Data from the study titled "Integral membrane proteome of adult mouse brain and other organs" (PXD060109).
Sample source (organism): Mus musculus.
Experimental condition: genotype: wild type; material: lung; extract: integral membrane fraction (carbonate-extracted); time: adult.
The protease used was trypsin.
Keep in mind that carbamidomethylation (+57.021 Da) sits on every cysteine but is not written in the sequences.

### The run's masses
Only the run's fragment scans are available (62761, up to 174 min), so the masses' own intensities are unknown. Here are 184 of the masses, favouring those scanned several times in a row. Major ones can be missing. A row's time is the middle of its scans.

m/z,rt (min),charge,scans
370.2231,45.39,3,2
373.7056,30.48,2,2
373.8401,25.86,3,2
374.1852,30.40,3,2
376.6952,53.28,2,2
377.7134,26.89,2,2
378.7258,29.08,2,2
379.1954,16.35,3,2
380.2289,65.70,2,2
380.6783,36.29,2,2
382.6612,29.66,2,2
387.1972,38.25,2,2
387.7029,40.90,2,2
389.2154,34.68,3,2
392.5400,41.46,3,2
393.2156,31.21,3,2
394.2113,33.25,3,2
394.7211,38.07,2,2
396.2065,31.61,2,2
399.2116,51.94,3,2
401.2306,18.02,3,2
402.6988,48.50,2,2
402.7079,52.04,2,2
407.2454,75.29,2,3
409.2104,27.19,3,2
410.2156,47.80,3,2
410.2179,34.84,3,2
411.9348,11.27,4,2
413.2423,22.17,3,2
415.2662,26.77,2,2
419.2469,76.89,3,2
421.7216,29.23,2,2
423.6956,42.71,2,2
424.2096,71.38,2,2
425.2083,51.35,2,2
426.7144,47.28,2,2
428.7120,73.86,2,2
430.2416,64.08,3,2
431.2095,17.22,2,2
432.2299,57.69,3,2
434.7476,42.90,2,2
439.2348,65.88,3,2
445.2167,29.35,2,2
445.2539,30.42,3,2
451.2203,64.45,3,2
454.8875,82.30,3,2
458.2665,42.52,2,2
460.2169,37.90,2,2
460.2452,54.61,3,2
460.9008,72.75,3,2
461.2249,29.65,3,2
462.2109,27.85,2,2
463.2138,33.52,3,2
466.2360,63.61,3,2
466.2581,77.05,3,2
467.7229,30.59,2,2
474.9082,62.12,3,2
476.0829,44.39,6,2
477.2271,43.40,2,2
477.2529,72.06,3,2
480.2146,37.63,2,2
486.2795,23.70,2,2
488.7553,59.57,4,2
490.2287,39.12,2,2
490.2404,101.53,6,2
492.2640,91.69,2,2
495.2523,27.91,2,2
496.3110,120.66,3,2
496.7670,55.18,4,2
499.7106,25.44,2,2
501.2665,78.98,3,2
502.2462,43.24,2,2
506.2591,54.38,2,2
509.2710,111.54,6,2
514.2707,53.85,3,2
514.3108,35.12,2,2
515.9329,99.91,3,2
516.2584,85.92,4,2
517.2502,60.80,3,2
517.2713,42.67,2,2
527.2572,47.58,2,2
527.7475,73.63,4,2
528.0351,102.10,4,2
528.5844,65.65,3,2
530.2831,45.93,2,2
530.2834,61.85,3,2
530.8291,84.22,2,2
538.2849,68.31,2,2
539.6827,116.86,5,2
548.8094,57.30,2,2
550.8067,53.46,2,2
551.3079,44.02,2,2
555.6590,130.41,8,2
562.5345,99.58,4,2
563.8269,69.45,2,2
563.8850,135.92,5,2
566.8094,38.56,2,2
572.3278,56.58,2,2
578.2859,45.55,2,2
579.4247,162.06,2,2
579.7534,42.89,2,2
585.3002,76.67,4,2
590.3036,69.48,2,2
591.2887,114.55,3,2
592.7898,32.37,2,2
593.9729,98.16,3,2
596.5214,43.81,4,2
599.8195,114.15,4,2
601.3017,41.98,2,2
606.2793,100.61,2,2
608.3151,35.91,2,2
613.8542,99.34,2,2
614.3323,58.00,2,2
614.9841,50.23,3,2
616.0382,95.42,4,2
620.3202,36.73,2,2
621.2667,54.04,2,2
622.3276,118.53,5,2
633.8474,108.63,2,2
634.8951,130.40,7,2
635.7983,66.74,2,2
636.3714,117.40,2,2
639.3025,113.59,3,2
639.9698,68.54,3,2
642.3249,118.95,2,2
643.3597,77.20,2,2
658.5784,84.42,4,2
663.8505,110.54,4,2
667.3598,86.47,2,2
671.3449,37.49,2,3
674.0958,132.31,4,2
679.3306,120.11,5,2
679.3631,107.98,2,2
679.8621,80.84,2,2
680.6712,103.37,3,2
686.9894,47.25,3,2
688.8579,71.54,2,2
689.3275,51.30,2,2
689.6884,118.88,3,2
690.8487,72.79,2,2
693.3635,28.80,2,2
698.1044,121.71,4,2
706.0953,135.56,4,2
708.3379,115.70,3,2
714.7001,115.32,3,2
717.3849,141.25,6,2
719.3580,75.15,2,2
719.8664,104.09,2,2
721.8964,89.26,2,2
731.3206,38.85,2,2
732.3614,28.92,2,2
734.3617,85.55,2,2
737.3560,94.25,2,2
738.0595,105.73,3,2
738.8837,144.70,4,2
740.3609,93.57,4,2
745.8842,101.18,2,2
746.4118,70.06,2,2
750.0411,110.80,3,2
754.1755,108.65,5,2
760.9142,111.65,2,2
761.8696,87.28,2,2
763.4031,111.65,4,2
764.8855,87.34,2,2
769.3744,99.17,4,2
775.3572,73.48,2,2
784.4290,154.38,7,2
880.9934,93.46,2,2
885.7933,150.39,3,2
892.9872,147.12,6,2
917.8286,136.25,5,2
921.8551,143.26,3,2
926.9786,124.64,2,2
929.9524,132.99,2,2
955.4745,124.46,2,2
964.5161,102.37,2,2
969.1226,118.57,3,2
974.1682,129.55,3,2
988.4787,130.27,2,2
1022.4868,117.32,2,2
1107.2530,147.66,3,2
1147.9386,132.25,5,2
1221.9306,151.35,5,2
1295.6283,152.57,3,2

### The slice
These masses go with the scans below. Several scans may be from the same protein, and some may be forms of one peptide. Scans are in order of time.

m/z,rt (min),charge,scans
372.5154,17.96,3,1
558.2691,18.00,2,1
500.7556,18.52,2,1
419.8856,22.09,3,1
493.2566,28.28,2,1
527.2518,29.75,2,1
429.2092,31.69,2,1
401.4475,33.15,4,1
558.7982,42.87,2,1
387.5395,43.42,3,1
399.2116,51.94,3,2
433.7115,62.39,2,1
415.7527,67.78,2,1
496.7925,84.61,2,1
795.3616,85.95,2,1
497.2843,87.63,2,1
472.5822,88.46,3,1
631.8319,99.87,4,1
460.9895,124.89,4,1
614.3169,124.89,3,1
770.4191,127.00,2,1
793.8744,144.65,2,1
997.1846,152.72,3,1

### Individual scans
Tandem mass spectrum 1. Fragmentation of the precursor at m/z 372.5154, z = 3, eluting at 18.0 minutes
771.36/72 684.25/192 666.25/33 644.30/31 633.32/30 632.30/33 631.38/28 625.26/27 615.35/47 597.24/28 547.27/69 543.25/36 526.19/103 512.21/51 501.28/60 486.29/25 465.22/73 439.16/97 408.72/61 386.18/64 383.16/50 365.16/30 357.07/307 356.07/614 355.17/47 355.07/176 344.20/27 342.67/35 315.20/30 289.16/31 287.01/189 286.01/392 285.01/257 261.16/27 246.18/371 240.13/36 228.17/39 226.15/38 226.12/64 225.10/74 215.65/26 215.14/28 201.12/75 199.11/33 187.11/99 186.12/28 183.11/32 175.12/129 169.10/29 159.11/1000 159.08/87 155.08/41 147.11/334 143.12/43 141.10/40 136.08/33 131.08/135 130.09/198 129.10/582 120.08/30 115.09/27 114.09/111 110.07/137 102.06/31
Best match: SVSASHEGDVK (confident)
Protein: Delta(14)-sterol reductase LBR (Lbr, Q3U9G9)
Peak labels: imm(E) = 102.06 | imm(H) = 110.07 | y1-H2O = 129.10 | y1-NH3 = 130.09 | y1 = 147.11 | a2 = 159.11 | b2-H2O = 169.10 | b2 = 187.11 | y2-H2O = 228.17 | y2 = 246.18 | y6++ = 342.67 | int. SASH = 383.16 | y7++ = 386.18 | int. HEGD = 439.16 | y9++ = 465.22 | y5 = 547.27 | y7 = 771.36

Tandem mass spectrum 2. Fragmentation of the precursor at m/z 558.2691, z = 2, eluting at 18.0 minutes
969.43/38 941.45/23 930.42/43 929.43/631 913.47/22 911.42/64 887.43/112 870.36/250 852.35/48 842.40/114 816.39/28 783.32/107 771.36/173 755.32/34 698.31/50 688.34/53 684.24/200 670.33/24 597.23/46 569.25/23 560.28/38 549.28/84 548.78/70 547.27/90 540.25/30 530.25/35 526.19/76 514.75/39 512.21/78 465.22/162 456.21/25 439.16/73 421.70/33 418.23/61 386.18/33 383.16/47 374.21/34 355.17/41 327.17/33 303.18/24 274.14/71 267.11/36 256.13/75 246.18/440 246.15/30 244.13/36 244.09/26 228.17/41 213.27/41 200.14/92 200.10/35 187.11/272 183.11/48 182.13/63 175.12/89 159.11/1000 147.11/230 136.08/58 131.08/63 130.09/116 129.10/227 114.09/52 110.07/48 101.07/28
Same neutral mass as scan 1, at another charge and at about the same time. The peaks in common include scan 1's b2, y1, y2, y5, y7, y7++ and y9++.
Best match: SVSASHEGDVK (confident)
Protein: Delta(14)-sterol reductase LBR (Lbr, Q3U9G9)
Peak labels: imm(H) = 110.07 | y1-H2O = 129.10 | y1-NH3 = 130.09 | y1 = 147.11 | a2 = 159.11 | b2 = 187.11 | y2-H2O = 228.17 | y2 = 246.18 | b3-H2O = 256.13 | int. HE = 267.11 | b3 = 274.14 | b4-H2O = 327.17 | int. SASH = 383.16 | y7++ = 386.18 | y4 = 418.23 | y8++ = 421.70 | int. HEGD = 439.16 | y9-H2O++ = 456.21 | y9++ = 465.22 | y10++ = 514.75 | y5 = 547.27 | b7 = 698.31 | b8 = 755.32 | y7 = 771.36 | y8 = 842.40 | b9-H2O = 852.35 | b9 = 870.36 | y9-H2O = 911.42 | y9 = 929.43 | b10 = 969.43

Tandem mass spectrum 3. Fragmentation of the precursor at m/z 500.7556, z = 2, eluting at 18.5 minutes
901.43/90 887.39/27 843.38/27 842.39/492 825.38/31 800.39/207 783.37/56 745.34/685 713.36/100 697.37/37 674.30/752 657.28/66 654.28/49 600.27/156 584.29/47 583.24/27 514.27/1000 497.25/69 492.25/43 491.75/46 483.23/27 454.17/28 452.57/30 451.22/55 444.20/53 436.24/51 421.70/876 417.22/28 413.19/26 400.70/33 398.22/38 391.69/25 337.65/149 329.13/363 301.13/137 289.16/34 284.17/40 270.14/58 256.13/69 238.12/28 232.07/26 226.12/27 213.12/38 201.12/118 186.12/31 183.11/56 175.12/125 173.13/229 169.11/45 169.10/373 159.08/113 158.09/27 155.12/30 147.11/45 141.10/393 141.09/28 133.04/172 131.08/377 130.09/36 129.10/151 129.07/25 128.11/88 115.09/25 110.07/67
Best match: VTSLSDNHK (confident)
Protein: m-AAA protease-interacting protein 1, mitochondrial (Maip1, Q8BHE8)
Peak labels: imm(H) = 110.07 | y1-H2O = 129.10 | y1-NH3 = 130.09 | y1 = 147.11 | a2 = 173.13 | b2-H2O = 183.11 | b2 = 201.12 | b3-H2O = 270.14 | y7-H2O++ = 391.69 | y3 = 398.22 | y7++ = 400.70 | y8++ = 451.22 | p-H2O++ = 491.75 | p-NH3++ = 492.25 | y5 = 600.27 | y6 = 713.36 | y7-NH3 = 783.37 | y7 = 800.39 | y8 = 901.43

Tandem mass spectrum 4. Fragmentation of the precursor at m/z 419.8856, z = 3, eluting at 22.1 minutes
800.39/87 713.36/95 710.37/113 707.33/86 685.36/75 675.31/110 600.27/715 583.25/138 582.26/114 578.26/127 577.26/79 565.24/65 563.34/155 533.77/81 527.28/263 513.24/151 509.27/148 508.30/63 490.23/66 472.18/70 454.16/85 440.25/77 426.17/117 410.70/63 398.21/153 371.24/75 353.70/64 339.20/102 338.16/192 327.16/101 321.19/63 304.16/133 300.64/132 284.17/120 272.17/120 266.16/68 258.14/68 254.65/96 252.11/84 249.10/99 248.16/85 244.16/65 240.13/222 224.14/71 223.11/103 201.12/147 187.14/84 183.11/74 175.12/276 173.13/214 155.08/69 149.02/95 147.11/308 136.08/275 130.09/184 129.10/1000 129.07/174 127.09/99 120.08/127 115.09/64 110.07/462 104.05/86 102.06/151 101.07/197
Compared with scan 3, this peptide measures about 257.14 Da heavier. The peaks in common include scan 3's y1, y3, y5, y6 and y7.
Best match: EKVTSLSDNHK (confident)
Protein: m-AAA protease-interacting protein 1, mitochondrial (Maip1, Q8BHE8)
Peak labels: a1 = 102.06 | imm(H) = 110.07 | y1-H2O = 129.10 | y1-NH3 = 130.09 | y1 = 147.11 | b2-H2O = 240.13 | b2 = 258.14 | y2-H2O = 266.16 | y2 = 284.17 | y5++ = 300.64 | b3-H2O = 339.20 | y3 = 398.21 | b4-H2O = 440.25 | int. SDNH = 454.16 | y4 = 513.24 | b5-H2O = 527.28 | y5-H2O = 582.26 | y5-NH3 = 583.25 | y5 = 600.27 | y6 = 713.36 | y7 = 800.39

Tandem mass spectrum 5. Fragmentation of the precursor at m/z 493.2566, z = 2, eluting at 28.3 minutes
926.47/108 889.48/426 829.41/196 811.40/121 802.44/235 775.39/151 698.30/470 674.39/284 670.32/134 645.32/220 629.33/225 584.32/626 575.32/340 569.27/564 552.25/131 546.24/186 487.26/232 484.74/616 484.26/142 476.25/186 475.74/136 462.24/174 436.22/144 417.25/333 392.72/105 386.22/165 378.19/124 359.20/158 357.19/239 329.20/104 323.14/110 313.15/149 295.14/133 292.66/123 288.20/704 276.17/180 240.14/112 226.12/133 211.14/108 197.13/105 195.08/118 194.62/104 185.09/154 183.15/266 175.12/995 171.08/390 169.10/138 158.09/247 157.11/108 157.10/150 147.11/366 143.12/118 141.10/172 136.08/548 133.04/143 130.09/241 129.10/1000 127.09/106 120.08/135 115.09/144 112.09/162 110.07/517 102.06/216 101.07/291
Best match: RAEPDELR (fairly confident)
Protein: C2 domain-containing protein 2 (C2cd2, E9Q3C1)
Peak labels: imm(E) = 102.06 | imm(R-NH3) = 112.09 | y1-H2O = 157.11 | y1-NH3 = 158.09 | y1 = 175.12 | y2 = 288.20 | a3 = 329.20 | b3 = 357.19 | y3 = 417.25 | p-H2O++ = 484.26 | p-NH3++ = 484.74 | b5-NH3 = 552.25 | b5 = 569.27 | y5 = 629.33 | b7 = 811.40 | y7 = 829.41

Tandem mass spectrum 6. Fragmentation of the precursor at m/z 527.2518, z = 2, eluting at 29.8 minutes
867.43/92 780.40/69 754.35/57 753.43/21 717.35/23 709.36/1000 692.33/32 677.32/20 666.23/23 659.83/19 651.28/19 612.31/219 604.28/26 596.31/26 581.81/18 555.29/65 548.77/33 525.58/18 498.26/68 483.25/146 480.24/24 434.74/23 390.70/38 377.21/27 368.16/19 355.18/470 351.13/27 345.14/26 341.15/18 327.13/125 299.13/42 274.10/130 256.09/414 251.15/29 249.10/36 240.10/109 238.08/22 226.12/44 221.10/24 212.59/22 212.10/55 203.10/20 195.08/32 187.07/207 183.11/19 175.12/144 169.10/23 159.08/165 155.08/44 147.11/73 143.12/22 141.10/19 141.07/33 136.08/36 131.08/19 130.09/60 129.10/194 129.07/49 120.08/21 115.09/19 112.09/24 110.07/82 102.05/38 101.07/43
Best match: DASAPGGPPER (confident)
Protein: Endoplasmic reticulum junction formation protein lunapark (Lnpk, Q7TQ95)
Peak labels: imm(E) = 102.05 | imm(R-NH3) = 112.09 | int. AP-CO = 141.10 | int. PG = 155.08 | a2 = 159.08 | int. AP = 169.10 | y1 = 175.12 | b2 = 187.07 | int. PGG = 212.10 | int. APG = 226.12 | b3-H2O = 256.09 | b3 = 274.10 | b4-H2O = 327.13 | b4 = 345.14 | y7++ = 355.18 | y8++ = 390.70 | y4 = 498.26 | y5 = 555.29 | y6 = 612.31 | y7-NH3 = 692.33 | y7 = 709.36 | y8 = 780.40 | y9 = 867.43

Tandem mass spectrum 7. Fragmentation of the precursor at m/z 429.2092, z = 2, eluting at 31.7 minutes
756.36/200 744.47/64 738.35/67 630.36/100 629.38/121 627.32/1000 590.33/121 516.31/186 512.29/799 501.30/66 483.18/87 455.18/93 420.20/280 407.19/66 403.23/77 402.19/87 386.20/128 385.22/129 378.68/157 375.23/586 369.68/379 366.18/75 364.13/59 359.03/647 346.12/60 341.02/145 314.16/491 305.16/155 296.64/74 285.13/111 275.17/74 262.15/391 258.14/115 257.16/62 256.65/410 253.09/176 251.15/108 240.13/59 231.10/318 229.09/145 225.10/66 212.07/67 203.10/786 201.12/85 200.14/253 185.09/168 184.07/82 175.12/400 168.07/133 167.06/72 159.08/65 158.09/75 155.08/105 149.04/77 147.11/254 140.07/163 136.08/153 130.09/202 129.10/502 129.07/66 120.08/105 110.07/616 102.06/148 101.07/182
Best match: TEDHLSR (confident)
Protein: Transmembrane 4 L6 family member 1 (Tm4sf1, Q64302)
Peak labels: imm(E) = 102.06 | imm(H) = 110.07 | y1-NH3 = 158.09 | y1 = 175.12 | int. LS = 201.12 | a2 = 203.10 | int. DH-CO = 225.10 | b2 = 231.10 | int. HL = 251.15 | int. DH = 253.09 | y4++ = 256.65 | y2 = 262.15 | y5-H2O++ = 305.16 | y5++ = 314.16 | b3 = 346.12 | int. DHL = 366.18 | y6-H2O++ = 369.68 | y3 = 375.23 | y6++ = 378.68 | p-H2O++ = 420.20 | b4 = 483.18 | y4 = 512.29 | y5 = 627.32 | y6-H2O = 738.35 | y6 = 756.36

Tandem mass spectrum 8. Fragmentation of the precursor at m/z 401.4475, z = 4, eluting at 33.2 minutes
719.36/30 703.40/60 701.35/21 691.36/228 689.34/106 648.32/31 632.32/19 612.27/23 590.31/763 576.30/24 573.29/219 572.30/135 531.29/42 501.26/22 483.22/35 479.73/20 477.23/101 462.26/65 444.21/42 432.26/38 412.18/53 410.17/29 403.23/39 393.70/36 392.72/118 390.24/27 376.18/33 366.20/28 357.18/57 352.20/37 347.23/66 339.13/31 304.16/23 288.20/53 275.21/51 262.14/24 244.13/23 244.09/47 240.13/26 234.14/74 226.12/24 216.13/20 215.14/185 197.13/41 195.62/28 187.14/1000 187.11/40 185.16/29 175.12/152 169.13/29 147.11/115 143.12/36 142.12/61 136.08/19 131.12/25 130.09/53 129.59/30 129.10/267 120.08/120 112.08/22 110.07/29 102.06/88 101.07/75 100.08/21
Best match: no reliable match

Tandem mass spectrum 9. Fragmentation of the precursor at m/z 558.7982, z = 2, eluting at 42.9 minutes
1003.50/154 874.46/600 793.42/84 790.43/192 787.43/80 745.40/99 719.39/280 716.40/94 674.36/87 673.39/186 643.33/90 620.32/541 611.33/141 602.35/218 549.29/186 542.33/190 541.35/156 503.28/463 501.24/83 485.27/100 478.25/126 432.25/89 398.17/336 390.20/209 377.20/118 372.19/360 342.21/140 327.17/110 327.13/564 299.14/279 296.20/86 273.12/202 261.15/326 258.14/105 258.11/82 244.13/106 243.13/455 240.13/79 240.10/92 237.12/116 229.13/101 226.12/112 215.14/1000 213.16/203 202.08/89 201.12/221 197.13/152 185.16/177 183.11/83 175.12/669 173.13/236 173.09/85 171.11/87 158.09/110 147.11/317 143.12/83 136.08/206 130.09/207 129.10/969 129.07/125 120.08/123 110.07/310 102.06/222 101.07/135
Best match: LESNAVIENK (confident)
Protein: Coiled-coil domain containing 170 (Ccdc170, D3YXL0)
Peak labels: imm(E) = 102.06 | y1-H2O = 129.10 | y1-NH3 = 130.09 | y1 = 147.11 | a2 = 215.14 | b2 = 243.13 | y2-NH3 = 244.13 | y2 = 261.15 | int. SNA = 273.12 | y3-H2O = 372.19 | y3 = 390.20 | y4-H2O = 485.27 | y4 = 503.28 | y5 = 602.35 | y6 = 673.39 | y7 = 787.43 | y8 = 874.46 | y9 = 1003.50

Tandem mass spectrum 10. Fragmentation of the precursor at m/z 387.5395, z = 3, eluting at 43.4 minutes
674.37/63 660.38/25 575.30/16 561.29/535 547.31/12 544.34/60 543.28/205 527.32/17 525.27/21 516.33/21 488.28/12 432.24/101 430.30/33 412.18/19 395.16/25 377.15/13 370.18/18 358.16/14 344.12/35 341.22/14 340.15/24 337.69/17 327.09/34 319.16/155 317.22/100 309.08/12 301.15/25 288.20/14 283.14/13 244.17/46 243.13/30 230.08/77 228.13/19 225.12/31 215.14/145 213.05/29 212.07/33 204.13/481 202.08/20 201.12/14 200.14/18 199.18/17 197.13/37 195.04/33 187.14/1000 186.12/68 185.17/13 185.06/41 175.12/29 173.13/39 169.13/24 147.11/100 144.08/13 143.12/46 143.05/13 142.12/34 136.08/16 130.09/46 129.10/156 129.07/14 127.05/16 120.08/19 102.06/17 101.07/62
Best match: TLEELEELGK (fairly confident)
Protein: U3 small nucleolar RNA-associated protein 14 homolog A (Utp14a, Q640M1)
Peak labels: imm(E) = 102.06 | y1-H2O = 129.10 | y1-NH3 = 130.09 | y1 = 147.11 | y2-H2O = 186.12 | a2 = 187.14 | b2-H2O = 197.13 | y2 = 204.13 | b2 = 215.14 | int. LE-H2O = 225.12 | int. LE = 243.13 | y3 = 317.22 | y5 = 575.30
Looks chimeric with: TIELDGK (2+, m/z 388.21): y3 = 319.16 | y4 = 432.24 | y5 = 561.29 | y6 = 674.37

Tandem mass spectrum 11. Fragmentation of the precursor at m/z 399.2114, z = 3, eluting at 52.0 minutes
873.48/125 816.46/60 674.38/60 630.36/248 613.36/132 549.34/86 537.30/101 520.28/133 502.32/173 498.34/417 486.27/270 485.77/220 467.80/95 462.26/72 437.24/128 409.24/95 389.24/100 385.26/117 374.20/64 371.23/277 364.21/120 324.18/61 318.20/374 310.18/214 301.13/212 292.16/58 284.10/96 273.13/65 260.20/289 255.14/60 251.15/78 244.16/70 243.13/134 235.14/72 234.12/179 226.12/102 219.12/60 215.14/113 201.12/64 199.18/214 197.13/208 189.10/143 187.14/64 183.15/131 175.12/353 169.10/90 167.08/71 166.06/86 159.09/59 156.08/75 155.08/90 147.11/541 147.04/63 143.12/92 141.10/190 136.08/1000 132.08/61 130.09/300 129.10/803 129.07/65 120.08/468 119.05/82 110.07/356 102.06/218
Best match: YKDGTELELK (confident)
Protein: Delta(14)-sterol reductase LBR (Lbr, Q3U9G9)
Peak labels: imm(E) = 102.06 | y1-H2O = 129.10 | y1-NH3 = 130.09 | imm(Y) = 136.08 | y1 = 147.11 | y2 = 260.20 | b2 = 292.16 | y3-H2O = 371.23 | y3 = 389.24 | y4 = 502.32 | y5-H2O = 613.36

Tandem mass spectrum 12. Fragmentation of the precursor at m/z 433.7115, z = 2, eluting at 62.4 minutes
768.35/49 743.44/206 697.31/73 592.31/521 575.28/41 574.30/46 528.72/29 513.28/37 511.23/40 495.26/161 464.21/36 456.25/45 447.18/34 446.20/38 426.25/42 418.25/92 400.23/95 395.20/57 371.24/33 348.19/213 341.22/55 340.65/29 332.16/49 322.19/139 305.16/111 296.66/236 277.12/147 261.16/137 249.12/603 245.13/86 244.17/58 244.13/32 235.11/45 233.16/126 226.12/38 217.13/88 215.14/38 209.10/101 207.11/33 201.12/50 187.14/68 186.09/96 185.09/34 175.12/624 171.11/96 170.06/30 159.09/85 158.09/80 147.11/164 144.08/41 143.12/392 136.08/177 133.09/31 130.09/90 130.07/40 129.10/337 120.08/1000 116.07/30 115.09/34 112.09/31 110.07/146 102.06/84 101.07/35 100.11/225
Best match: VAWDYGR (leaning)
Protein: Mechanosensitive cation channel TMEM63B (Tmem63b, Q3TWI9), if the peptide is right
Peak labels: imm(R-NH3) = 112.09 | imm(Y) = 136.08 | a2 = 143.12 | y1-NH3 = 158.09 | imm(W) = 159.09 | b2 = 171.11 | y1 = 175.12 | y3 = 395.20

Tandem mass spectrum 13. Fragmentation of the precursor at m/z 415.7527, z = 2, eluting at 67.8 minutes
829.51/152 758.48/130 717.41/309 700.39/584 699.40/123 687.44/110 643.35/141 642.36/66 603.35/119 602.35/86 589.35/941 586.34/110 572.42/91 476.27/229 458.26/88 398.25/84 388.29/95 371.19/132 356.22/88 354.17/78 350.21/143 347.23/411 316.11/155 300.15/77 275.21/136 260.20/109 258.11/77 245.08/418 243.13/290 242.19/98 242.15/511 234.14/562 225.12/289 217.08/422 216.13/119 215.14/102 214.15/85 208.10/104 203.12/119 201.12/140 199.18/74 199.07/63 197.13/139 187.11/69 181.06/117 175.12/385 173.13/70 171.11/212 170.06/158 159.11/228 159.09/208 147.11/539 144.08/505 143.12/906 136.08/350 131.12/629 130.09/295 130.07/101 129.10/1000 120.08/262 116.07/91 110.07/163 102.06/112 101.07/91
Best match: LQLELSK (confident)
Protein: Prelamin-A/C (Lmna, P48678)
Peak labels: imm(Q) = 101.07 | imm(E) = 102.06 | y1-H2O = 129.10 | y1-NH3 = 130.09 | y1 = 147.11 | a2 = 214.15 | y2-H2O = 216.13 | b2-NH3 = 225.12 | y2 = 234.14 | b2 = 242.15 | y3 = 347.23 | y6-H2O++ = 350.21 | int. LEL = 356.22 | int. QLE = 371.19 | y4-H2O = 458.26 | y4 = 476.27 | y5 = 589.35 | y6-H2O = 699.40 | y6-NH3 = 700.39 | y6 = 717.41

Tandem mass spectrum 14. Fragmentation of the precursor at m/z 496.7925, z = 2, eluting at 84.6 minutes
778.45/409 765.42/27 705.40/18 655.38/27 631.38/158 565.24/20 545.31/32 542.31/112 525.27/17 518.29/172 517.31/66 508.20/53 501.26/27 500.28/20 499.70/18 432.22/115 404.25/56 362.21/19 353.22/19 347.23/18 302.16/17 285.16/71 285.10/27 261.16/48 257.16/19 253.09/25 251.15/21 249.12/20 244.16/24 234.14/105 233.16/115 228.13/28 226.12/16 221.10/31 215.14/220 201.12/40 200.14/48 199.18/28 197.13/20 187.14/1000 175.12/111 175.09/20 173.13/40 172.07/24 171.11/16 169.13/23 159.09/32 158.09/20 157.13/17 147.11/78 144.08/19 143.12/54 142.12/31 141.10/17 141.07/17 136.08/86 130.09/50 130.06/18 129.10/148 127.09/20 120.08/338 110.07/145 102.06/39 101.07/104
Best match: TLFINGISK (confident)
Protein: Mechanosensitive cation channel TMEM63B (Tmem63b, Q3TWI9)
Peak labels: imm(F) = 120.08 | y1-H2O = 129.10 | y1-NH3 = 130.09 | int. GI-CO = 143.12 | y1 = 147.11 | int. GI = 171.11 | int. NG = 172.07 | int. IS-CO = 173.13 | a2 = 187.14 | b2-H2O = 197.13 | int. IN-CO = 200.14 | int. IS = 201.12 | b2 = 215.14 | int. IN = 228.13 | int. LF-CO = 233.16 | y2 = 234.14 | int. LF = 261.16 | int. ING = 285.16 | y3 = 347.23 | b3 = 362.21 | y4 = 404.25 | int. FING = 432.22 | y5-H2O = 500.28 | y5-NH3 = 501.26 | y5 = 518.29 | y6 = 631.38 | y7 = 778.45

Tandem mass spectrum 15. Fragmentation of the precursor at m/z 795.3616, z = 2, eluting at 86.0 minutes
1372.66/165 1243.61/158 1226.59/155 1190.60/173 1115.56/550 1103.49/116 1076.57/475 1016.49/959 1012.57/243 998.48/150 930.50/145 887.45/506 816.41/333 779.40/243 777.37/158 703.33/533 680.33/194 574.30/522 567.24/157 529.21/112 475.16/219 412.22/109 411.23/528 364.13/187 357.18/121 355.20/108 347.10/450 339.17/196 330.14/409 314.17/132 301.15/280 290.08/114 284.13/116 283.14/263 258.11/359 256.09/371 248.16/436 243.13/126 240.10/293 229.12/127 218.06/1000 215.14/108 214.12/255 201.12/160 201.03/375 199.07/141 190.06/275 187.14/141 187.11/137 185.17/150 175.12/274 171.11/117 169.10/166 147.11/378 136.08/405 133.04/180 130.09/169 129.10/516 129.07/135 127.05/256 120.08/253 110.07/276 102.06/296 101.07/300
Best match: GCEQVEAIEYYTK (confident)
Protein: Mechanosensitive cation channel TMEM63B (Tmem63b, Q3TWI9)
Peak labels: imm(Q) = 101.07 | imm(E) = 102.06 | y1-H2O = 129.10 | y1-NH3 = 130.09 | imm(C(cam)) = 133.04 | imm(Y) = 136.08 | y1 = 147.11 | a2 = 190.06 | int. VE-CO = 201.12 | int. IE-CO = 215.14 | b2 = 218.06 | int. VE = 229.12 | int. EQ-H2O = 240.10 | int. IE = 243.13 | y2 = 248.16 | int. EQ = 258.11 | int. CE = 290.08 | int. EAI = 314.17 | int. EQV-H2O = 339.17 | b3 = 347.10 | int. EQV = 357.18 | y3 = 411.23 | b4 = 475.16 | y5 = 703.33 | y6 = 816.41 | y7 = 887.45 | y8-H2O = 998.48 | y8 = 1016.49 | y9 = 1115.56 | y10-NH3 = 1226.59 | y11 = 1372.66

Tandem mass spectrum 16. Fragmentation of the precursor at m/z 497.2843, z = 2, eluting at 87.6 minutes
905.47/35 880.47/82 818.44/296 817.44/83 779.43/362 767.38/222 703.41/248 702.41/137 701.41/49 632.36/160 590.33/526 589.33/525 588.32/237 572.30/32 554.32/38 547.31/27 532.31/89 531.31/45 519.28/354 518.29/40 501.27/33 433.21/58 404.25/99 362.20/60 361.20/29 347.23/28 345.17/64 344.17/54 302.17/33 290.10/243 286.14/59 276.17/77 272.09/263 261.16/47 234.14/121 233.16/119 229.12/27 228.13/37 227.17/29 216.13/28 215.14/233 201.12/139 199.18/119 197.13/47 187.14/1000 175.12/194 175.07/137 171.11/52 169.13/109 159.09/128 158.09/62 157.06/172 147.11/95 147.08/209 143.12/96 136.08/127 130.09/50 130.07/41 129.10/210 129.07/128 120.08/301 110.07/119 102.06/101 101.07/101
Compared with scan 14, the neutral mass is about 0.98 Da heavier. Recurring here: that scan's b2, b3, y1, y2, y3 and y4. Shifted by that mass: scan 14's y5 to 519.28, y6 to 632.36, y7 to 779.43.
Best match: TLFIN(+0.98)GISK (confident)
Protein: Mechanosensitive cation channel TMEM63B (Tmem63b, Q3TWI9)
Peak labels: imm(F) = 120.08 | y1-H2O = 129.10 | y1-NH3 = 130.09 | y1 = 147.11 | a2 = 187.14 | b2-H2O = 197.13 | b2 = 215.14 | y2-H2O = 216.13 | y2 = 234.14 | int. IN(+0.98)G = 286.14 | y3 = 347.23 | b3 = 362.20 | y4 = 404.25 | int. FIN(+0.98)G = 433.21 | y5-H2O = 501.27 | y5 = 519.28 | b5-H2O = 572.30 | y6 = 632.36 | y7 = 779.43

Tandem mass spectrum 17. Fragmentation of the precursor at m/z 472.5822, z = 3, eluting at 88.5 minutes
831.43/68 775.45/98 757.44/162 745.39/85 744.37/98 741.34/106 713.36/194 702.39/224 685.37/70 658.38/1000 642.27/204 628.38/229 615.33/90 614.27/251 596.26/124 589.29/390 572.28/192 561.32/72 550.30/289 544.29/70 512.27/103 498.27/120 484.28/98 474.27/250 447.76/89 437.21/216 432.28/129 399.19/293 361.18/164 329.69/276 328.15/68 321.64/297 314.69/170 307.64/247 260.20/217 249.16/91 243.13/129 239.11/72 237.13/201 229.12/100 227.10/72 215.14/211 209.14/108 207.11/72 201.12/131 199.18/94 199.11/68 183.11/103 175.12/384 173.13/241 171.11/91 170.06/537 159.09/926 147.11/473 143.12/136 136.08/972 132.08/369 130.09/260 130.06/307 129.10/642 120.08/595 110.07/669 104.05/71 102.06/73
Best match: WSFTHVPETAIK (confident)
Protein: C2 domain-containing protein 2 (C2cd2, E9Q3C1)
Peak labels: imm(E) = 102.06 | imm(H) = 110.07 | imm(F) = 120.08 | y1-H2O = 129.10 | y1-NH3 = 130.09 | y1 = 147.11 | imm(W) = 159.09 | y2 = 260.20 | int. PET = 328.15 | y6++ = 329.69 | int. PETA = 399.19 | y4 = 432.28 | y8++ = 447.76 | y9++ = 498.27 | int. PETAI = 512.27 | y5 = 561.32 | y11++ = 615.33 | y6 = 658.38 | y7 = 757.44

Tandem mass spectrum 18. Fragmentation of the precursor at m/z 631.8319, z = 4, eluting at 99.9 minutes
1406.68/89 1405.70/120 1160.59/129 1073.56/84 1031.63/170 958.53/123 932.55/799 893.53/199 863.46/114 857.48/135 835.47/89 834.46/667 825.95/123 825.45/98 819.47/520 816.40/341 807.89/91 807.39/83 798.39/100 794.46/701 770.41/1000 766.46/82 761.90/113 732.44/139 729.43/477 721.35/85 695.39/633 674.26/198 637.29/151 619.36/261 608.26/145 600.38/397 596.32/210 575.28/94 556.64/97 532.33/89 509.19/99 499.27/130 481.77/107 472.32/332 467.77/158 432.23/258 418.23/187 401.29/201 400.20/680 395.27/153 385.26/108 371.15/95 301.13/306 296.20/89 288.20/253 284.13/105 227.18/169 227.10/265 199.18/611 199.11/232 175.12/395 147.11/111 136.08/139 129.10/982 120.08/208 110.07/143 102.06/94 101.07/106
Best match: YHVPVVVVPEGSTSDTQEQAILR (confident)
Protein: Dolichyl-diphosphooligosaccharide--protein glycosyltransferase subunit 2 (Rpn2, Q9DBG6)
Peak labels: imm(Q) = 101.07 | imm(E) = 102.06 | imm(H) = 110.07 | imm(Y) = 136.08 | y1 = 175.12 | int. PEG = 284.13 | y2 = 288.20 | int. VPV = 296.20 | b2 = 301.13 | int. PEGS = 371.15 | int. VPVV = 395.27 | b3 = 400.20 | y3 = 401.29 | y4 = 472.32 | b5 = 596.32 | y5 = 600.38 | b6 = 695.39 | y6 = 729.43 | b7 = 794.46 | y15-H2O++ = 807.39 | y15-NH3++ = 807.89 | y15++ = 816.40 | y7 = 857.48 | b8 = 893.53 | y8 = 958.53 | y9 = 1073.56 | y10 = 1160.59 | y13 = 1405.70
Looks chimeric with: IIKPCNHVLSLSFPIR (3+, m/z 632.03): b2 = 227.18 | y3 = 385.26 | y4 = 532.33 | y5 = 619.36 | y6 = 732.44 | y7 = 819.47 | y8 = 932.55 | y9 = 1031.63

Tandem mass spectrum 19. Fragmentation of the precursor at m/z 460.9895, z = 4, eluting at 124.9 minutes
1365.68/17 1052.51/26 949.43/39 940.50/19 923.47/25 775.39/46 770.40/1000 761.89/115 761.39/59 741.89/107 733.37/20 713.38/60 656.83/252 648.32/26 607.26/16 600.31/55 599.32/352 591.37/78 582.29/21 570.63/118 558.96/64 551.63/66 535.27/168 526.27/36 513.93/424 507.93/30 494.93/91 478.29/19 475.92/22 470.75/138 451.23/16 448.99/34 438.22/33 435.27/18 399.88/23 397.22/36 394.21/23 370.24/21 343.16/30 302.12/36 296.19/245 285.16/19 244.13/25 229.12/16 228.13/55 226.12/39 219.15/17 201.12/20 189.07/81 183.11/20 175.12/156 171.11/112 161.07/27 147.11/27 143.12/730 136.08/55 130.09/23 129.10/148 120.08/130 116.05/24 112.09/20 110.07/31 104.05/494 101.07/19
Best match: MGIGGLDKEFSDIFRR (confident)
Protein: Vesicle-fusing ATPase (Nsf, P46460)
Peak labels: imm(M) = 104.05 | imm(R-NH3) = 112.09 | imm(F) = 120.08 | int. GI-CO = 143.12 | a2 = 161.07 | int. GI = 171.11 | y1 = 175.12 | b2 = 189.07 | int. LD-CO = 201.12 | int. GIG = 228.13 | int. LD = 229.12 | int. DK = 244.13 | int. GIGG = 285.16 | y4++ = 296.19 | int. GGLD = 343.16 | y6++ = 397.22 | y9+++ = 399.88 | y10+++ = 438.22 | b9++ = 451.23 | y7++ = 470.75 | y11+++ = 475.92 | y3 = 478.29 | y12+++ = 494.93 | y13+++ = 513.93 | y8-H2O++ = 526.27 | y8++ = 535.27 | y14+++ = 551.63 | y15+++ = 570.63 | y4 = 591.37 | y9++ = 599.32 | y10-NH3++ = 648.32 | y10++ = 656.83 | y11++ = 713.38 | y12-NH3++ = 733.37 | y12++ = 741.89 | y13-H2O++ = 761.39 | y13-NH3++ = 761.89 | y13++ = 770.40 | y7-NH3 = 923.47 | y7 = 940.50 | y8-NH3 = 1052.51

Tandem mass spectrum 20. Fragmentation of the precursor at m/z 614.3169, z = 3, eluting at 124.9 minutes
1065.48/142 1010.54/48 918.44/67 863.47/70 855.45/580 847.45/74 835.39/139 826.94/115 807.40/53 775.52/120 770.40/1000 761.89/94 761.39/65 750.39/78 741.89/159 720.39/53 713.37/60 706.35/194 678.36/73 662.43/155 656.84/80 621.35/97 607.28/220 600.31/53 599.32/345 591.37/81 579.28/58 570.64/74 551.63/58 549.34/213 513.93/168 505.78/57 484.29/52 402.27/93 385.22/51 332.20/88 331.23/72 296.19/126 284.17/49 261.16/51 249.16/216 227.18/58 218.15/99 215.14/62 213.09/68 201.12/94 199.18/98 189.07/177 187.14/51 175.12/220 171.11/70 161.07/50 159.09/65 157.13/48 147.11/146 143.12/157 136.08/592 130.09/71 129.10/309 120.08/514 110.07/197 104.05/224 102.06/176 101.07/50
Same neutral mass as scan 19, in a different charge state and at about the same time. The peaks in common include that scan's y9++, y10++, y11++, y12++, y13++, y13+++, y14+++ and y15+++.
Best match: MGIGGLDKEFSDIFRR (confident)
Protein: Vesicle-fusing ATPase (Nsf, P46460)
Peak labels: imm(E) = 102.06 | imm(M) = 104.05 | imm(F) = 120.08 | int. GI-CO = 143.12 | a2 = 161.07 | int. GI = 171.11 | y1 = 175.12 | b2 = 189.07 | int. IF = 261.16 | y4++ = 296.19 | y13+++ = 513.93 | y14+++ = 551.63 | y15+++ = 570.64 | y4 = 591.37 | y9++ = 599.32 | y10++ = 656.84 | y11++ = 713.37 | y12++ = 741.89 | y13-H2O++ = 761.39 | y13-NH3++ = 761.89 | y13++ = 770.40 | y14++ = 826.94 | y15++ = 855.45
Looks chimeric with: ARESYVETELIFALAK (3+, m/z 614.00): y1 = 147.11 | y2 = 218.15 | y3 = 331.23 | y4 = 402.27 | y5 = 549.34 | b5 = 607.28 | b6 = 706.35 | b7 = 835.39 | b9 = 1065.48

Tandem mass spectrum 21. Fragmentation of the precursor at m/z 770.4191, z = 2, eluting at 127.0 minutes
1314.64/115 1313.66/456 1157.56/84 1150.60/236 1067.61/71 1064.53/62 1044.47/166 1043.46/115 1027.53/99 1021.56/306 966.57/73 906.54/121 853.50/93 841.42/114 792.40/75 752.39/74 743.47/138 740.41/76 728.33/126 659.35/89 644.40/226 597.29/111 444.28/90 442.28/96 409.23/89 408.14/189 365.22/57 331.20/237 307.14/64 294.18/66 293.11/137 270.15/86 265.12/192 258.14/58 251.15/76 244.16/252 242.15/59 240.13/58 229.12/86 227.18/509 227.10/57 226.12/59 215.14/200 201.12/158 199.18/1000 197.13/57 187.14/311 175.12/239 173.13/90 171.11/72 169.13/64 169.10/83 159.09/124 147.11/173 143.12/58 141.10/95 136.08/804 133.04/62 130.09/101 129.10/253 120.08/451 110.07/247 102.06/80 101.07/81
Best match: LIYEDYVSILSPK (confident)
Protein: Regulator of G-protein signaling 19 (Rgs19, Q9CX84)
Peak labels: imm(E) = 102.06 | y1-H2O = 129.10 | y1-NH3 = 130.09 | imm(Y) = 136.08 | y1 = 147.11 | int. SI-CO = 173.13 | a2 = 199.18 | int. SI = 201.12 | b2 = 227.18 | y2 = 244.16 | int. YE-CO = 265.12 | int. YE = 293.11 | y3 = 331.20 | int. YED = 408.14 | y4 = 444.28 | y6 = 644.40 | y7 = 743.47 | y8 = 906.54 | y9 = 1021.56 | y10 = 1150.60 | y11 = 1313.66

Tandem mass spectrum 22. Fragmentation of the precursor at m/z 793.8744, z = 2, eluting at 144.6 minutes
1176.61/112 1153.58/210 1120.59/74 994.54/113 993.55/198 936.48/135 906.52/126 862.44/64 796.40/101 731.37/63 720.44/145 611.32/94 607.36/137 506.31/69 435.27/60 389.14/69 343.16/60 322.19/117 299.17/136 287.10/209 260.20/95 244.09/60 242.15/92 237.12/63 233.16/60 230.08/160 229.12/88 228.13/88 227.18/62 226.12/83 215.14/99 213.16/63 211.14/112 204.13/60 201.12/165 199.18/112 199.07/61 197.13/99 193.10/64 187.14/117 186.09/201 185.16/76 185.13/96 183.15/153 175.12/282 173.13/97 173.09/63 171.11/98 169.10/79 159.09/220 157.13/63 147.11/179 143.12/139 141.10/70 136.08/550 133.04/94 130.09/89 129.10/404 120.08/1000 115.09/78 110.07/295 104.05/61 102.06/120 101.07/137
Best match: DNGFCSWLTAIFR (confident)
Protein: Mechanosensitive cation channel TMEM63B (Tmem63b, Q3TWI9)
Peak labels: imm(F) = 120.08 | imm(C(cam)) = 133.04 | imm(W) = 159.09 | y1 = 175.12 | b2 = 230.08 | b3 = 287.10 | y2 = 322.19 | y3 = 435.27 | y4 = 506.31 | y5 = 607.36 | y6 = 720.44 | y7 = 906.52 | y8 = 993.55 | y9 = 1153.58

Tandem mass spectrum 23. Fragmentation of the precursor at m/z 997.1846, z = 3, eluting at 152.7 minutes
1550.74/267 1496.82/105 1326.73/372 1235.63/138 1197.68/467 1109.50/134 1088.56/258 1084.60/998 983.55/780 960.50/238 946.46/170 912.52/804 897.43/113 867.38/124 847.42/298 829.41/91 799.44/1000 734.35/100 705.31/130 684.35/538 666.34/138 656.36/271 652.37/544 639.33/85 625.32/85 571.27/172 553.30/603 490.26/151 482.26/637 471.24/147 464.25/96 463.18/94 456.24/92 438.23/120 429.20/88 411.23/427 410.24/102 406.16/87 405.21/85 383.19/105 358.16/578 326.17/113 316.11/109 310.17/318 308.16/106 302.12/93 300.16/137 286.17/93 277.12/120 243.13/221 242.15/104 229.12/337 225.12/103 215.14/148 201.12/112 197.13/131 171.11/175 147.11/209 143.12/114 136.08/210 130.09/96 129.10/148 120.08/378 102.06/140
Best match: LDELGGVYLQFEEGLELTALFVAATYK (confident)
Protein: Dolichyl-diphosphooligosaccharide--protein glycosyltransferase subunit 2 (Rpn2, Q9DBG6)
Peak labels: imm(E) = 102.06 | imm(F) = 120.08 | y1-H2O = 129.10 | y1-NH3 = 130.09 | imm(Y) = 136.08 | int. LG-CO = 143.12 | y1 = 147.11 | int. LG = 171.11 | int. LT-H2O = 197.13 | a2 = 201.12 | int. LT = 215.14 | int. EL-H2O = 225.12 | b2 = 229.12 | int. LQ = 242.15 | int. EL = 243.13 | int. FE = 277.12 | int. LTA = 286.17 | int. ELG = 300.16 | y2 = 310.17 | int. EEG = 316.11 | b3 = 358.16 | int. YLQ = 405.21 | int. FEE = 406.16 | y3 = 411.23 | int. EEGL = 429.20 | int. FEEG = 463.18 | y4-H2O = 464.25 | b4 = 471.24 | y4 = 482.26 | y5 = 553.30 | y6 = 652.37 | a7 = 656.36 | b7-H2O = 666.34 | b7 = 684.35 | y7 = 799.44 | b8-H2O = 829.41 | b8 = 847.42 | y8 = 912.52 | b9 = 960.50 | y9 = 983.55 | y10 = 1084.60 | b10 = 1088.56 | y11 = 1197.68 | b11 = 1235.63 | y12 = 1326.73 | b14 = 1550.74

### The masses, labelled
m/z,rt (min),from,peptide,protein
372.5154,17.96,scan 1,SVSASHEGDVK,Lbr
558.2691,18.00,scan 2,SVSASHEGDVK,Lbr
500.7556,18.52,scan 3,VTSLSDNHK,Maip1
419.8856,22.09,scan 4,EKVTSLSDNHK,Maip1
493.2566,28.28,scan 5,RAEPDELR,C2cd2
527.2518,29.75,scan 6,DASAPGGPPER,Lnpk
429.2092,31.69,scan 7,TEDHLSR,Tm4sf1
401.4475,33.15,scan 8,unassigned,-
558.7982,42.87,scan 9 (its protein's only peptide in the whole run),LESNAVIENK,Ccdc170 (rests on one peptide)
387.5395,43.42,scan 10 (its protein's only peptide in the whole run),TLEELEELGK,Utp14a (rests on one peptide)
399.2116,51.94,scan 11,YKDGTELELK,Lbr
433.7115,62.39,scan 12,VAWDYGR (uncertain),"Tmem63b, if the peptide is right"
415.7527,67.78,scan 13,LQLELSK,Lmna
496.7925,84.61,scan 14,TLFINGISK,Tmem63b
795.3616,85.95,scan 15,GCEQVEAIEYYTK,Tmem63b
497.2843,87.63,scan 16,TLFIN(+0.98)GISK,Tmem63b
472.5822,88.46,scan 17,WSFTHVPETAIK,C2cd2
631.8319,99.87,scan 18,YHVPVVVVPEGSTSDTQEQAILR,Rpn2
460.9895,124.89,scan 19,MGIGGLDKEFSDIFRR,Nsf
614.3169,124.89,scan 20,MGIGGLDKEFSDIFRR,Nsf
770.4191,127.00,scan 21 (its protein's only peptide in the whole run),LIYEDYVSILSPK,Rgs19 (rests on one peptide)
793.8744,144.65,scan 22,DNGFCSWLTAIFR,Tmem63b
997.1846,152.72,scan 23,LDELGGVYLQFEEGLELTALFVAATYK,Rpn2

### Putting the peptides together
- Scans 1, 2 and 11: 2 peptides of Delta(14)-sterol reductase LBR (Lbr, Q3U9G9). These scans cover residues 41-50 and 101-111 of its 626 residues.
- Scans 3 and 4: 2 peptides of m-AAA protease-interacting protein 1, mitochondrial (Maip1, Q8BHE8). These scans cover residues 181-191 of its 291 residues.
- Scans 5 and 17: 2 peptides of C2 domain-containing protein 2 (C2cd2, E9Q3C1). These scans cover residues 43-50 and 176-187 of its 696 residues.
- Scans 14, 15, 16 and 22: 3 peptides of Mechanosensitive cation channel TMEM63B (Tmem63b, Q3TWI9). These scans cover residues 122-134, 241-249 and 326-338 of its 832 residues. Scan 12 may belong here too.
- Scans 18 and 23: 2 peptides of Dolichyl-diphosphooligosaccharide--protein glycosyltransferase subunit 2 (Rpn2, Q9DBG6). These scans cover residues 191-217 and 267-289 of its 631 residues.